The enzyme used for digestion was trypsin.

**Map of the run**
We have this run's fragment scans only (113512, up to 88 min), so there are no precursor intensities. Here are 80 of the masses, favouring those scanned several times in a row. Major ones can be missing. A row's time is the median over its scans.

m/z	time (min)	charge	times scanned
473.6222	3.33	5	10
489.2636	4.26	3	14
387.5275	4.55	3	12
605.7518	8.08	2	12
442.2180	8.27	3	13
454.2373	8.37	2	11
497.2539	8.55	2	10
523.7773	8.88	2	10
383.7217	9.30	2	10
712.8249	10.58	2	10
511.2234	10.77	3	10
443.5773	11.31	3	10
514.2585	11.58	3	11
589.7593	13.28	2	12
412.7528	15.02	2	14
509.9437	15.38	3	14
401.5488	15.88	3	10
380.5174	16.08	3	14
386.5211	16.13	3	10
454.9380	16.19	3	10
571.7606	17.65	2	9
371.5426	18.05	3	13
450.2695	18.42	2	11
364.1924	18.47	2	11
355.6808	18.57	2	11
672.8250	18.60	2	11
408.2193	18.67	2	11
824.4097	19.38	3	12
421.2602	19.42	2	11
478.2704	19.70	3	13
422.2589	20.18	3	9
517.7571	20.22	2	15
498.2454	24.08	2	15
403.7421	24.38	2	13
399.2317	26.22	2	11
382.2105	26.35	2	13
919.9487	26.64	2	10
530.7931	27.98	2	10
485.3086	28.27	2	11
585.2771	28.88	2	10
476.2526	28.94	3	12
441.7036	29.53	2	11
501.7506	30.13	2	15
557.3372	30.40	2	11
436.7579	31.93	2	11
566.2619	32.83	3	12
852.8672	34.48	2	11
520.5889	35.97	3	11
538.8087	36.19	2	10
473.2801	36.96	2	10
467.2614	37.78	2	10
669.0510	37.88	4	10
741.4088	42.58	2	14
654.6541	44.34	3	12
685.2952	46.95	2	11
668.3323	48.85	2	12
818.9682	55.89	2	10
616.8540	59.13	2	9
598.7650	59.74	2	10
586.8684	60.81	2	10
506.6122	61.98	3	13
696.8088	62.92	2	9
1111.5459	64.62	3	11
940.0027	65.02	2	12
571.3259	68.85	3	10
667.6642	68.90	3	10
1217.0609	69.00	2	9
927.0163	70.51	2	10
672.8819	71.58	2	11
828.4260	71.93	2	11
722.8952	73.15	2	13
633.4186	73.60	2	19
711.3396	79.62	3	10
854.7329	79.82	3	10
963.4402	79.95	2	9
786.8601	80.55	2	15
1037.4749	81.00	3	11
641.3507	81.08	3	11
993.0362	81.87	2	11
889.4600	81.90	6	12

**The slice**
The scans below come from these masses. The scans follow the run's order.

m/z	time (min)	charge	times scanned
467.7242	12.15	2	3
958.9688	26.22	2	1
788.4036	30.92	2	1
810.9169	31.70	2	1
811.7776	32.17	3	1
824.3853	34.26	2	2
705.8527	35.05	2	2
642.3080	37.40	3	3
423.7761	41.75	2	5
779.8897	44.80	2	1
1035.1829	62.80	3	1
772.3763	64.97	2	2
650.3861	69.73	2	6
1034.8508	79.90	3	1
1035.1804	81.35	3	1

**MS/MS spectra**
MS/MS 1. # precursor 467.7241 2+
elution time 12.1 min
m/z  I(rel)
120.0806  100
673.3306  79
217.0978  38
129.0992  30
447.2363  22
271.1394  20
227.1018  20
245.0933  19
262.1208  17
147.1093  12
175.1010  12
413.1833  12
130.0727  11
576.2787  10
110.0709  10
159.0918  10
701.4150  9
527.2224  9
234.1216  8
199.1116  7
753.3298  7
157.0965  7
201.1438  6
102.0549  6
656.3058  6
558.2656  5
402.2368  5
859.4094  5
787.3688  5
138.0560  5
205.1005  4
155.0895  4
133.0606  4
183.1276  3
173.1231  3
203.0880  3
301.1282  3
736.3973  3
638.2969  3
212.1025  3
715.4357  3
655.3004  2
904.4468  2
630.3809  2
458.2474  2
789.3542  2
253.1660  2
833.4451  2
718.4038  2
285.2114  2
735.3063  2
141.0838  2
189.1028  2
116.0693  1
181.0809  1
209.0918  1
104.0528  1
Candidate: FNPEWNK (confidence 95%)
Annotation: 102.0549 (imm. E) | 120.0806 (imm. F) | 159.0918 (imm. W) | 209.0918 (int. PE-H2O) | 212.1025 (int. NP) | 227.1018 (int. PE) | 234.1216 (a2) | 245.0933 (b2-NH3) | 262.1208 (b2) | 301.1282 (int. WN) | 413.1833 (int. PEW) | 447.2363 (y3) | 527.2224 (int. NPEW) | 558.2656 (y4-H2O) | 576.2787 (y4) | 656.3058 (y5-NH3) | 673.3306 (y5) | 787.3688 (y6)

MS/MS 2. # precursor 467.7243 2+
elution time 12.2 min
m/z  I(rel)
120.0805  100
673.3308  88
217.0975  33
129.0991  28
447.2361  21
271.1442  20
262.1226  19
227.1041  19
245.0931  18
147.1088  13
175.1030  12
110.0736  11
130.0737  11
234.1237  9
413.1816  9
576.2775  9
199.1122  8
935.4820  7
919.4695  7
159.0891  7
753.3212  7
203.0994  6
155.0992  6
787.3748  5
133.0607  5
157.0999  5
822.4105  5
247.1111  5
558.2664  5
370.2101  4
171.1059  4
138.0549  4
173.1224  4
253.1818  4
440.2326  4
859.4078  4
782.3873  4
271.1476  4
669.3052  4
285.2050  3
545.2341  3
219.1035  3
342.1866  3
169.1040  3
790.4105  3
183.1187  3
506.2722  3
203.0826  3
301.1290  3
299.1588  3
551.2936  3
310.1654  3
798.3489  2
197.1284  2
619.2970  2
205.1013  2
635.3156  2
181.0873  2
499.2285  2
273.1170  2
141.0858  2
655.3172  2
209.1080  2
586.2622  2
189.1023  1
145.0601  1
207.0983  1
Same precursor as scan 1 and at about the same time. Recurring here: that scan's b2, y3, y4, y5 and y6.
Candidate: FNPEWNK (confidence 95%)
Annotation: 120.0805 (imm. F) | 227.1041 (int. PE) | 234.1237 (a2) | 245.0931 (b2-NH3) | 262.1226 (b2) | 301.1290 (int. WN) | 413.1816 (int. PEW) | 447.2361 (y3) | 558.2664 (y4-H2O) | 576.2775 (y4) | 655.3172 (y5-H2O) | 673.3308 (y5) | 787.3748 (y6)

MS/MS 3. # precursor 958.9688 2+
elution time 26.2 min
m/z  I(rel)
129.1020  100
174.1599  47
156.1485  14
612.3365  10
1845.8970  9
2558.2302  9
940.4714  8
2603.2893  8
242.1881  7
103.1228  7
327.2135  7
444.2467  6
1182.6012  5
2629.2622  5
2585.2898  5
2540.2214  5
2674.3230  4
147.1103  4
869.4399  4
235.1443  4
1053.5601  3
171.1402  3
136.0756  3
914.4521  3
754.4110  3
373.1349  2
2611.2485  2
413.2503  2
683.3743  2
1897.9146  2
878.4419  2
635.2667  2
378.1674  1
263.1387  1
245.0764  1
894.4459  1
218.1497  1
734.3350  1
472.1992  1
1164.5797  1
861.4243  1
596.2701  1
Candidate: YVDEQVELADAAPAPEAK via the M+1 peak (confidence 99%)
Annotation: 129.1020 (y1-H2O) | 136.0756 (imm. Y) | 147.1103 (y1) | 218.1497 (y2) | 235.1443 (a2) | 263.1387 (b2) | 378.1674 (b3) | 444.2467 (y4) | 612.3365 (y6) | 635.2667 (b5) | 683.3743 (y7) | 734.3350 (b6) | 754.4110 (y8) | 869.4399 (y9) | 940.4714 (y10) | 1053.5601 (y11) | 1164.5797 (y12-H2O) | 1182.6012 (y12)

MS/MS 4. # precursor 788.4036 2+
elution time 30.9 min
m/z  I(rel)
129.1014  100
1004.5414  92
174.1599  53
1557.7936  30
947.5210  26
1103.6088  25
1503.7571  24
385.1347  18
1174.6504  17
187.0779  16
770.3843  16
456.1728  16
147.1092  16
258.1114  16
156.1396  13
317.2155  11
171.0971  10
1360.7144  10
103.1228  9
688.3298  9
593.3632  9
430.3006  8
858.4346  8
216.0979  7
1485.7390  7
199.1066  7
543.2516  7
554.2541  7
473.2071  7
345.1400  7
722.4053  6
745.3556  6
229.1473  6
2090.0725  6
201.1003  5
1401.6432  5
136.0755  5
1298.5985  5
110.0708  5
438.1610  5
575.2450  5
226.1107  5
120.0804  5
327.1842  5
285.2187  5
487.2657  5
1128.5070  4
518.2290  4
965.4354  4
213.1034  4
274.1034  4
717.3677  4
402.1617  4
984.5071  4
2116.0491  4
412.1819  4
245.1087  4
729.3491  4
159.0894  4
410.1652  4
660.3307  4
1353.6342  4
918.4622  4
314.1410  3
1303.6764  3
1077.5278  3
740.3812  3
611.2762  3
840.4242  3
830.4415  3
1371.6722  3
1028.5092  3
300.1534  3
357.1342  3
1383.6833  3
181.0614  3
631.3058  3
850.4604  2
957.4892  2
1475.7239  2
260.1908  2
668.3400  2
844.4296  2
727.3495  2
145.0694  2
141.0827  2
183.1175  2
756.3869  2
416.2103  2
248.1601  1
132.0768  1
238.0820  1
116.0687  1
Candidate: QSGEAVGPQEYIGIK (confidence 99%)
Annotation: 129.1014 (y1-H2O) | 136.0755 (imm. Y) | 216.0979 (b2) | 274.1034 (int. SGE) | 300.1534 (int. EAV) | 317.2155 (y3) | 345.1400 (int. SGEA) | 385.1347 (b4-NH3) | 402.1617 (b4) | 412.1819 (int. GPQE) | 430.3006 (y4) | 456.1728 (b5-NH3) | 473.2071 (b5) | 554.2541 (b6-H2O) | 593.3632 (y5) | 611.2762 (b7-H2O) | 631.3058 (int. PQEYI) | 688.3298 (int. PQEYIG) | 722.4053 (y6) | 850.4604 (y7) | 947.5210 (y8) | 965.4354 (b10-H2O) | 1004.5414 (y9) | 1103.6088 (y10) | 1128.5070 (b11-H2O) | 1174.6504 (y11) | 1298.5985 (b13-H2O) | 1303.6764 (y12) | 1360.7144 (y13)

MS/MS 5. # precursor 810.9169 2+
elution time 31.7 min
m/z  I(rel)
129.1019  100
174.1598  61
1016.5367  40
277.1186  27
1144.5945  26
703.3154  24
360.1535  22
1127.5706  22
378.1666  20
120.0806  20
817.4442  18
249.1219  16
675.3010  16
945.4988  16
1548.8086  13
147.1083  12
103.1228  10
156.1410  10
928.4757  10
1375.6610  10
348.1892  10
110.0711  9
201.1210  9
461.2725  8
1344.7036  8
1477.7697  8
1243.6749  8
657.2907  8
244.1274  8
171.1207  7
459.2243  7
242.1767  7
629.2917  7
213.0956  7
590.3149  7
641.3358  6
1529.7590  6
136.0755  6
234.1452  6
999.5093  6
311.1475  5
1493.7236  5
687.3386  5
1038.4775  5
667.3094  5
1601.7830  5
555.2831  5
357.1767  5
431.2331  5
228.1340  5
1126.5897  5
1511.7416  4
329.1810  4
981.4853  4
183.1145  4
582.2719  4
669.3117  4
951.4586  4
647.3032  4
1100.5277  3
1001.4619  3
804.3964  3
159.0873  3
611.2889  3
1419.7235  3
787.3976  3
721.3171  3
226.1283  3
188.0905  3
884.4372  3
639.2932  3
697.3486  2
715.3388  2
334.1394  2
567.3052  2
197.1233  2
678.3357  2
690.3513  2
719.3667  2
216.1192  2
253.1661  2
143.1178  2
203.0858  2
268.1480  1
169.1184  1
Candidate: FETVQAQINELNSK (confidence 99%)
Annotation: 120.0806 (imm. F) | 129.1019 (y1-H2O) | 234.1452 (y2) | 249.1219 (a2) | 277.1186 (b2) | 329.1810 (int. TVQ) | 348.1892 (y3) | 357.1767 (int. INE) | 360.1535 (b3-H2O) | 378.1666 (b3) | 459.2243 (b4-H2O) | 461.2725 (y4) | 590.3149 (y5) | 687.3386 (y6-NH3) | 804.3964 (b7) | 817.4442 (y7) | 928.4757 (y8-NH3) | 945.4988 (y8) | 999.5093 (y9-NH3) | 1016.5367 (y9) | 1126.5897 (y10-H2O) | 1127.5706 (y10-NH3) | 1144.5945 (y10) | 1243.6749 (y11) | 1344.7036 (y12)

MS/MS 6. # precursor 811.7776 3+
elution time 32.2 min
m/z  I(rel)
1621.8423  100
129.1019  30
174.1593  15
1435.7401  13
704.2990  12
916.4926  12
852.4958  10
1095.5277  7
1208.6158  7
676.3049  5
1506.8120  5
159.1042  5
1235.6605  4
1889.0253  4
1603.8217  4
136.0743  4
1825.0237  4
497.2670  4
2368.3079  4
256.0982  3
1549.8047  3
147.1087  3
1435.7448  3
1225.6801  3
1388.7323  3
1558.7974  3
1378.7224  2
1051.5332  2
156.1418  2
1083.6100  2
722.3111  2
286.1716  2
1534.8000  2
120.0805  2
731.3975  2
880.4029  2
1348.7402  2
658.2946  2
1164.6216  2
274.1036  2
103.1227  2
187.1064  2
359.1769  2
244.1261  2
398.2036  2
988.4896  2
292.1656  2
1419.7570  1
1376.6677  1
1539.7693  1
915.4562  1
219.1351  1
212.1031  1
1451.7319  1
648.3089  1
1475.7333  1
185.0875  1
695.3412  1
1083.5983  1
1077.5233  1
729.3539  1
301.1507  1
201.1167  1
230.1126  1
Candidate: GTGSLKPTLLDAAYKPTVTPVM[+15.9949]R via the M+1 peak (confidence 45%); or GTGSLKPTLLDAAYKP[+15.9949]TVTPVMR via the M+1 peak (confidence 10%); or GTGSLKPTLLDAAYKPTVTP[+15.9949]VMR via the M+1 peak (confidence 5%)
The fragments leave the site open.
Annotation (best match): 136.0743 (imm. Y) | 398.2036 (b5-H2O) | 852.4958 (y8-CH4SO) | 916.4926 (y8) | 1083.6100 (b11) | 1225.6801 (b13) | 1388.7323 (b14) | 1825.0237 (y17-CH4SO) | 1889.0253 (y17)

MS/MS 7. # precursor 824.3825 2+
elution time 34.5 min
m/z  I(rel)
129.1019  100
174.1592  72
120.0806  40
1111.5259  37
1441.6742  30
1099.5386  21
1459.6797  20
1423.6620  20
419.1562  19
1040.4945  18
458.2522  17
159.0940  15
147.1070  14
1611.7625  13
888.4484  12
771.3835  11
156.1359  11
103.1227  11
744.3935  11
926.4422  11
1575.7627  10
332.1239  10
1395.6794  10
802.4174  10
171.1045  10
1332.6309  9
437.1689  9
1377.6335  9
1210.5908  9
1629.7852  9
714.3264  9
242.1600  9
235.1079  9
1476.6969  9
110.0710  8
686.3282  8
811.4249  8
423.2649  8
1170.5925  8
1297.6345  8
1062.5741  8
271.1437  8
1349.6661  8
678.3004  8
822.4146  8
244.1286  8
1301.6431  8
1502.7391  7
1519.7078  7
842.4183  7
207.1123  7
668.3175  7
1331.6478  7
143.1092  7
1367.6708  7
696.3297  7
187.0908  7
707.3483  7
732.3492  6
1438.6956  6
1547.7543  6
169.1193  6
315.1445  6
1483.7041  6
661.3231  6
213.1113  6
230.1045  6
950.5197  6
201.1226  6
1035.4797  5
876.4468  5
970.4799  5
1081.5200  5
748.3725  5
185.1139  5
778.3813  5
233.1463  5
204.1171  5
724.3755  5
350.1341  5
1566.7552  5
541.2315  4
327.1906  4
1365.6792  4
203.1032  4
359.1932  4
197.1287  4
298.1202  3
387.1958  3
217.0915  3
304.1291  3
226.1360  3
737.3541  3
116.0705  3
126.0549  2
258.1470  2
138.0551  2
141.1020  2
Candidate: DSFSVANDSSDVYLK via the M+1 peak (confidence 99%)
Annotation: 120.0806 (imm. F) | 129.1019 (y1-H2O) | 258.1470 (int. SVA) | 332.1239 (b3-H2O) | 350.1341 (b3) | 419.1562 (b4-H2O) | 423.2649 (y3) | 437.1689 (b4) | 707.3483 (y6-NH3) | 714.3264 (y13-NH3(2+)) | 724.3755 (y6) | 811.4249 (y7) | 926.4422 (y8) | 1040.4945 (y9) | 1111.5259 (y10) | 1210.5908 (y11) | 1297.6345 (y12)

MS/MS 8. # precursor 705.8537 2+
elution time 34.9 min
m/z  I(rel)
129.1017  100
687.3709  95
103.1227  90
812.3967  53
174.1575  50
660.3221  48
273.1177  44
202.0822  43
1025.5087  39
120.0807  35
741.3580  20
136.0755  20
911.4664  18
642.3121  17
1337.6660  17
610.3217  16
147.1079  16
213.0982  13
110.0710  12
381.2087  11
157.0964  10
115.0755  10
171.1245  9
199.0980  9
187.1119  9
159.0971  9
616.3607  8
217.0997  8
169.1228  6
Candidate: SNALNVAMTQSFK (confidence 99%)
Annotation: 120.0807 (imm. F) | 129.1017 (y1-H2O) | 202.0822 (b2) | 273.1177 (b3) | 381.2087 (y3) | 610.3217 (y5) | 741.3580 (y6) | 812.3967 (y7) | 911.4664 (y8) | 1025.5087 (y9)

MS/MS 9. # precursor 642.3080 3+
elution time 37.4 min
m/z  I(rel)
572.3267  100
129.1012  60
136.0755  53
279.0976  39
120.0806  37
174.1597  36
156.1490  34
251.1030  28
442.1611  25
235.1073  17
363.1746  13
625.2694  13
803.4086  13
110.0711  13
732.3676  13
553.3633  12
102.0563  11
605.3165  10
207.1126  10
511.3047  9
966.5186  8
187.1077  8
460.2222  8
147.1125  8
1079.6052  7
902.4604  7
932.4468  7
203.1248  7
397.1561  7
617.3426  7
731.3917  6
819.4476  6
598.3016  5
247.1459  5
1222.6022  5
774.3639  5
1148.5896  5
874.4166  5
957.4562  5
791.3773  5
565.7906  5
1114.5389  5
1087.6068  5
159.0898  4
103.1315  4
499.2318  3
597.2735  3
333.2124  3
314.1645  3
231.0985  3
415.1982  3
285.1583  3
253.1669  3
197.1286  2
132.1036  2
Candidate: TPFNPSFTTEADFHVSK (confidence 99%)
Annotation: 102.0563 (imm. E) | 110.0711 (imm. H) | 120.0806 (imm. F) | 129.1012 (y1-H2O) | 147.1125 (y1) | 333.2124 (y3) | 460.2222 (b4) | 617.3426 (y5) | 732.3676 (y6) | 791.3773 (b7) | 803.4086 (y7) | 874.4166 (b8-H2O) | 932.4468 (y8)
Another precursor seems to contribute: FSYETEGTSASGATVIFTLPHHSK (4+, m/z 642.57): 235.1073 (b2) | 605.3165 (y5) | 819.4476 (y7) | 966.5186 (y8) | 1079.6052 (y9)

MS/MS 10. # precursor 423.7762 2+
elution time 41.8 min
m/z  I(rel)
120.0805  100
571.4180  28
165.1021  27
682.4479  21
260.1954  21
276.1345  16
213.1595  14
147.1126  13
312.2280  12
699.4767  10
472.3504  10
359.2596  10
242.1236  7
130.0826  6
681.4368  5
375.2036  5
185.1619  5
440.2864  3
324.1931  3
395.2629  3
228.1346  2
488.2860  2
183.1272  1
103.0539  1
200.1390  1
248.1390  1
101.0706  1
Candidate: FQVLVLK (confidence 99%)
Annotation: 101.0706 (imm. Q) | 120.0805 (imm. F) | 147.1126 (y1) | 200.1390 (int. QV-CO) | 213.1595 (int. VL) | 228.1346 (int. QV) | 248.1390 (a2) | 260.1954 (y2) | 276.1345 (b2) | 312.2280 (int. VLV) | 375.2036 (b3) | 440.2864 (int. QVLV) | 472.3504 (y4) | 488.2860 (b4) | 571.4180 (y5) | 682.4479 (y6-NH3) | 699.4767 (y6)

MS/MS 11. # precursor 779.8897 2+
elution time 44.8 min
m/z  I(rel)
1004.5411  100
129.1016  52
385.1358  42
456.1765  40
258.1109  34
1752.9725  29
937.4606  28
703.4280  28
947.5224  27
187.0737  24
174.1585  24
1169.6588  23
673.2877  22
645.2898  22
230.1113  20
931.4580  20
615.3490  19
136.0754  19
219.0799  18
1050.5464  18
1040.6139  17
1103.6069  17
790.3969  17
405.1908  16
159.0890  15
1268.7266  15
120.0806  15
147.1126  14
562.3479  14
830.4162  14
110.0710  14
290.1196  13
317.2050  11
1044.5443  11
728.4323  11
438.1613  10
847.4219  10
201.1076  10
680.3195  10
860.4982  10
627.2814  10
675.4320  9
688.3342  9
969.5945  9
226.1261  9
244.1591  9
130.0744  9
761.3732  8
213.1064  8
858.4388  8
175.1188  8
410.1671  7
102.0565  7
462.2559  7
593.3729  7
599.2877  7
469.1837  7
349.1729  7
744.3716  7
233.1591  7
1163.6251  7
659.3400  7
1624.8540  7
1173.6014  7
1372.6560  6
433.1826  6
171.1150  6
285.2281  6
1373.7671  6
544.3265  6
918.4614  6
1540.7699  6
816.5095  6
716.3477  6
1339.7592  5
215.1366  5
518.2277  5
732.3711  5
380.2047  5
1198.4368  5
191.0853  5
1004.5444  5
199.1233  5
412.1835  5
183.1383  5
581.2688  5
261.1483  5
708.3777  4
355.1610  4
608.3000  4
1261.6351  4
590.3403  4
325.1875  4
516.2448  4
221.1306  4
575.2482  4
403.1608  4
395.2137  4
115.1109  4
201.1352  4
Relative to scan 4, this peptide measures about 17.03 Da lighter. Shared peaks include that scan's y5, y8, y9 and y10. Shifted by that mass: scan 4's b4 to 385.1358, b5 to 456.1765.
Candidate: [-17.0265]-QSGEAVGPQEYIGIK (confidence 90%)
Annotation: 102.0565 (imm. E) | 129.1016 (y1-H2O) | 136.0754 (imm. Y) | 147.1126 (y1) | 258.1109 (int. GEA) | 325.1875 (int. AVGP) | 355.1610 (int. PQE) | 385.1358 (b4) | 412.1835 (int. GPQE) | 438.1613 (b5-H2O) | 456.1765 (b5) | 593.3729 (y5) | 688.3342 (int. PQEYIG) | 947.5224 (y8) | 1004.5411 (y9) | 1103.6069 (y10)
Another precursor seems to contribute: M[+15.9949]AAVEAQLLPETLR (2+, m/z 779.42): 175.1188 (y1) | 219.0799 (b2) | 290.1196 (b3) | 518.2277 (b5) | 615.3490 (y5) | 728.4323 (y6) | 1040.6139 (y9) | 1169.6588 (y10) | 1268.7266 (y11) | 1339.7592 (y12)

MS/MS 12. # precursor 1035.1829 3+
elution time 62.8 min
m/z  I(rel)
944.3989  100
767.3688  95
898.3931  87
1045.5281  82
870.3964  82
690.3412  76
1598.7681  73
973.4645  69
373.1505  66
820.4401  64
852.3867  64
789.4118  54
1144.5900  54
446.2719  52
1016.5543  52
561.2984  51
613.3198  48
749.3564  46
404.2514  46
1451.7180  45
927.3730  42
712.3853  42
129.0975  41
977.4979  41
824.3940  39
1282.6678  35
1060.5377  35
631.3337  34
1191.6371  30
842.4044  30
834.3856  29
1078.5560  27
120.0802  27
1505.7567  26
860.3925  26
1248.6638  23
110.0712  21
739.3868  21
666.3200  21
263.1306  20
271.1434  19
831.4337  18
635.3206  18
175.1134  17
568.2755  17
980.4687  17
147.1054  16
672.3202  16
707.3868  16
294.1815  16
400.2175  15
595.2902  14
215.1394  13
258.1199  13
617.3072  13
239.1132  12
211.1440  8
Candidate: THLQDATPLTLGQEFSGYVQQVEN[+0.9840]GITR (confidence 98%)
Annotation: 110.0712 (imm. H) | 120.0802 (imm. F) | 211.1440 (int. PL) | 215.1394 (int. LT) | 239.1132 (b2) | 400.2175 (int. TLGQ) | 446.2719 (y4) | 561.2984 (y5) | 595.2902 (b5) | 666.3200 (b6) | 672.3202 (y6-H2O) | 690.3412 (y6) | 749.3564 (b7-H2O) | 767.3688 (b7) | 789.4118 (y7) | 977.4979 (b9) | 980.4687 (b18(2+)) | 1045.5281 (y9) | 1060.5377 (b10-H2O) | 1078.5560 (b10) | 1144.5900 (y10) | 1191.6371 (b11) | 1248.6638 (b12) | 1451.7180 (y13) | 1505.7567 (b14) | 1598.7681 (y14)

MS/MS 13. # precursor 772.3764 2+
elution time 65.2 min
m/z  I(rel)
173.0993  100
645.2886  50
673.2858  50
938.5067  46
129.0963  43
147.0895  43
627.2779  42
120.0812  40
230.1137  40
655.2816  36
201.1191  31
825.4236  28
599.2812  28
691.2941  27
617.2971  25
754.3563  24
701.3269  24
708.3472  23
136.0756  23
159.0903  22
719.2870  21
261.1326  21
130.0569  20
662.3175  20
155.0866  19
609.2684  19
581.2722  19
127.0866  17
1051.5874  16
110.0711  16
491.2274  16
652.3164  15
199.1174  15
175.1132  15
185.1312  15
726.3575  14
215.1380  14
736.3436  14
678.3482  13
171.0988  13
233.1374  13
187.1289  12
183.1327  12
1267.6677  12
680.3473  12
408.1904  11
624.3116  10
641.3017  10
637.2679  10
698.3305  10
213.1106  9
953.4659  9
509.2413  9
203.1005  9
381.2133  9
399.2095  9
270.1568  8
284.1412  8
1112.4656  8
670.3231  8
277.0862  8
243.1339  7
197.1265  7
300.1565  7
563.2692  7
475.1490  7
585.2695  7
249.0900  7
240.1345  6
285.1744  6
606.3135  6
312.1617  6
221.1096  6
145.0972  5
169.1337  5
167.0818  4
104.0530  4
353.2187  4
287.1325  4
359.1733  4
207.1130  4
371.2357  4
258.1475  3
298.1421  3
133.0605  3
Candidate: M[+15.9949]EDTIIFNFIER (confidence 90%)
Annotation: 104.0530 (imm. M) | 120.0812 (imm. F) | 249.0900 (a2) | 277.0862 (b2) | 287.1325 (y2-NH3) | 475.1490 (b4-H2O) | 678.3482 (y5) | 701.3269 (b6-H2O) | 825.4236 (y6) | 938.5067 (y7) | 1051.5874 (y8) | 1267.6677 (y10)

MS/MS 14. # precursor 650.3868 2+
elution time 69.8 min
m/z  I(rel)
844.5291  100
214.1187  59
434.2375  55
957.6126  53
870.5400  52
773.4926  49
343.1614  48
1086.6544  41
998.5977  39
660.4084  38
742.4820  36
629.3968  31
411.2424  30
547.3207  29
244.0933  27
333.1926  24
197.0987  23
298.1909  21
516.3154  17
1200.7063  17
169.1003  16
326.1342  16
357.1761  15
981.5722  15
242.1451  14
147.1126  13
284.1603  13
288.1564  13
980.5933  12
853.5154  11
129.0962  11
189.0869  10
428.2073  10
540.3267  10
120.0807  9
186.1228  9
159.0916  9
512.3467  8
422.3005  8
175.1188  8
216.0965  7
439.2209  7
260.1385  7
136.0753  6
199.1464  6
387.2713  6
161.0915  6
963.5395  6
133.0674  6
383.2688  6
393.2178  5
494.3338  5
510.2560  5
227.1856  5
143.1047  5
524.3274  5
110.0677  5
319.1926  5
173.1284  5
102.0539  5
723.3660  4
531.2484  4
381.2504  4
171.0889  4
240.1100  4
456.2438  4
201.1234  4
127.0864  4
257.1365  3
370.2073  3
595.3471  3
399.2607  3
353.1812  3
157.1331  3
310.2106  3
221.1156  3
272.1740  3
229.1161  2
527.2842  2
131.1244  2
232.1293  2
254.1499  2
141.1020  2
Candidate: VNELALLITWK (confidence 99%)
Annotation: 102.0539 (imm. E) | 147.1126 (y1) | 159.0916 (imm. W) | 186.1228 (a2) | 214.1187 (b2) | 216.0965 (int. NE-CO) | 244.0933 (int. NE) | 326.1342 (b3-NH3) | 333.1926 (y2) | 343.1614 (b3) | 357.1761 (int. NEL) | 434.2375 (y3) | 439.2209 (b4-NH3) | 456.2438 (b4) | 510.2560 (b5-NH3) | 527.2842 (b5) | 547.3207 (y4) | 660.4084 (y5) | 773.4926 (y6) | 844.5291 (y7) | 957.6126 (y8) | 1086.6544 (y9) | 1200.7063 (y10)
Another precursor seems to contribute: TSLQQLIEVLR (2+, m/z 650.38): 175.1188 (y1) | 189.0869 (b2) | 387.2713 (y3) | 516.3154 (y4) | 629.3968 (y5) | 742.4820 (y6) | 870.5400 (y7) | 998.5977 (y8)

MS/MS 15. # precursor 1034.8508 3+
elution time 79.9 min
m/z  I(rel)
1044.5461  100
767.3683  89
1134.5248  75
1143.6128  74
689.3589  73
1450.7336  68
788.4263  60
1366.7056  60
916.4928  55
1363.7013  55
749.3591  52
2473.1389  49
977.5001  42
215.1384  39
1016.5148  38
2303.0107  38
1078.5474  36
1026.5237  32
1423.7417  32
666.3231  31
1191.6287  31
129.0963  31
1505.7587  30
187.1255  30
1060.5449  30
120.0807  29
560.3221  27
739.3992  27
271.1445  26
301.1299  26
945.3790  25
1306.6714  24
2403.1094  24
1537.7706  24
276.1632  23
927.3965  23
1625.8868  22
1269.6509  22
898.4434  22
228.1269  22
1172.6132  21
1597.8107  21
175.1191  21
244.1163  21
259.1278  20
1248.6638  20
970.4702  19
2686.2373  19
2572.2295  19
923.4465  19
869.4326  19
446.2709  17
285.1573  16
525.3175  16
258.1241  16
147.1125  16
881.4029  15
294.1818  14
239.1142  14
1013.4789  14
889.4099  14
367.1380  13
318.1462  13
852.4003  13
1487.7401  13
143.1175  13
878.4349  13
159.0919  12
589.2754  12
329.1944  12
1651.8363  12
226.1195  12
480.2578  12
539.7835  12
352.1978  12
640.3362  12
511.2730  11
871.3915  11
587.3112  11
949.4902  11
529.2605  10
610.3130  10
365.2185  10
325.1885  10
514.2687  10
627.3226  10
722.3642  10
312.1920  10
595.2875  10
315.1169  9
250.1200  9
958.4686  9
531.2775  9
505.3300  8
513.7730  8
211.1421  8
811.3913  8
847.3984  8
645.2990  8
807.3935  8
Compared with scan 12, the neutral mass is about 1.00 Da lighter. Shared peaks include scan 12's b6, b7, b9, b10, b11, b12, b14 and y4. Moved by the same mass: that scan's y6 to 689.3589, y7 to 788.4263, y9 to 1044.5461, y10 to 1143.6128, y13 to 1450.7336.
Candidate: THLQDATPLTLGQEFSGYVQQVENGITR (confidence 99%)
Annotation: 120.0807 (imm. F) | 175.1191 (y1) | 215.1384 (int. LT) | 239.1142 (b2) | 276.1632 (y2) | 285.1573 (int. NGI) | 294.1818 (int. TPL-H2O) | 312.1920 (int. TPL) | 352.1978 (b3) | 446.2709 (y4) | 480.2578 (b4) | 513.7730 (y9-H2O(2+)) | 514.2687 (y9-NH3(2+)) | 539.7835 (b10(2+)) | 560.3221 (y5) | 587.3112 (b11-H2O(2+)) | 595.2875 (b5) | 666.3231 (b6) | 689.3589 (y6) | 749.3591 (b7-H2O) | 767.3683 (b7) | 788.4263 (y7) | 847.3984 (b8-NH3) | 916.4928 (y8) | 977.5001 (b9) | 1026.5237 (y9-H2O) | 1044.5461 (y9) | 1060.5449 (b10-H2O) | 1078.5474 (b10) | 1143.6128 (y10) | 1191.6287 (b11) | 1248.6638 (b12) | 1306.6714 (y11) | 1363.7013 (y12) | 1423.7417 (y26-H2O(2+)) | 1450.7336 (y13) | 1487.7401 (b14-H2O) | 1505.7587 (b14) | 1597.8107 (y14)

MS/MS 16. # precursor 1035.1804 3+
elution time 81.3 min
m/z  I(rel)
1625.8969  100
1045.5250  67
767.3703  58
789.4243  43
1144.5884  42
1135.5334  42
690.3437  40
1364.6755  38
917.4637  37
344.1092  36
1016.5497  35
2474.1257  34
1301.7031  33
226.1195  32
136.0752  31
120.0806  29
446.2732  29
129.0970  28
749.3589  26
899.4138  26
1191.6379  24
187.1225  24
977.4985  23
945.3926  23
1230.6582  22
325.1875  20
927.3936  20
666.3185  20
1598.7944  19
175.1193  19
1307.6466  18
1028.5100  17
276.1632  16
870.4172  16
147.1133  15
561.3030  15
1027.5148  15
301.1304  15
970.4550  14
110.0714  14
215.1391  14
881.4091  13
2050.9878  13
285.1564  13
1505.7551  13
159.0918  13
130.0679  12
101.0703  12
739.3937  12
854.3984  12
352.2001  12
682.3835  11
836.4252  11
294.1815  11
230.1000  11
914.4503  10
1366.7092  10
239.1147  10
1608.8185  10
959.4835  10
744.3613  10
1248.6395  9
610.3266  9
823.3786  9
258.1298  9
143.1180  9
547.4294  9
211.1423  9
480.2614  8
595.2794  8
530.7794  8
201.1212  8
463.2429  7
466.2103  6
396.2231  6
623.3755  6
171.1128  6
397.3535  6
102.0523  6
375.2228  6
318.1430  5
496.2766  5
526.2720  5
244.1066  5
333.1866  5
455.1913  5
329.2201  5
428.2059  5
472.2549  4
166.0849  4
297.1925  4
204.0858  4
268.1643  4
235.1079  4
Same precursor as scan 12, but 19 min later. Recurring here: scan 12's b14, y4, y5, y6, y7, y9, y10 and y14.
Candidate: THLQDATPLTLGQEFSGYVQQVEN[+0.9840]GITR (confidence 99%)
Annotation: 101.0703 (imm. Q) | 110.0714 (imm. H) | 120.0806 (imm. F) | 136.0752 (imm. Y) | 143.1180 (int. LG-CO) | 171.1128 (int. LG) | 175.1193 (y1) | 211.1423 (int. PL) | 215.1391 (int. LT) | 235.1079 (int. FS) | 239.1147 (b2) | 276.1632 (y2) | 352.2001 (b3) | 446.2732 (y4) | 455.1913 (int. FSGY) | 480.2614 (b4) | 530.7794 (b10-H2O(2+)) | 561.3030 (y5) | 595.2794 (b5) | 666.3185 (b6) | 690.3437 (y6) | 749.3589 (b7-H2O) | 767.3703 (b7) | 789.4243 (y7) | 870.4172 (b16(2+)) | 917.4637 (y8) | 959.4835 (b9-H2O) | 977.4985 (b9) | 1027.5148 (y9-H2O) | 1028.5100 (y9-NH3) | 1045.5250 (y9) | 1144.5884 (y10) | 1191.6379 (b11) | 1230.6582 (b12-H2O) | 1248.6395 (b12) | 1307.6466 (y11) | 1364.6755 (y12) | 1505.7551 (b14) | 1598.7944 (y14)

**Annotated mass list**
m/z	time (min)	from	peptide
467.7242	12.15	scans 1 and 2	FNPEWNK
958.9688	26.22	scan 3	YVDEQVELADAAPAPEAK via the M+1 peak
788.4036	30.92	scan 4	QSGEAVGPQEYIGIK
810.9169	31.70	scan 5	FETVQAQINELNSK
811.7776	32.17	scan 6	GTGSLKPTLLDAAYKPTVTPVM[+15.9949]R via the M+1 peak (only a guess)
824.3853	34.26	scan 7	DSFSVANDSSDVYLK via the M+1 peak
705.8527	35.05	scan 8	SNALNVAMTQSFK
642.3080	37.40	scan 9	TPFNPSFTTEADFHVSK
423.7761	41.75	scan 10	FQVLVLK
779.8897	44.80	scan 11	[-17.0265]-QSGEAVGPQEYIGIK
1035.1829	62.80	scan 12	THLQDATPLTLGQEFSGYVQQVEN[+0.9840]GITR
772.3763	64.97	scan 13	M[+15.9949]EDTIIFNFIER
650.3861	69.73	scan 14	VNELALLITWK
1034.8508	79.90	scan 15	THLQDATPLTLGQEFSGYVQQVENGITR
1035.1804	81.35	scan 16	THLQDATPLTLGQEFSGYVQQVEN[+0.9840]GITR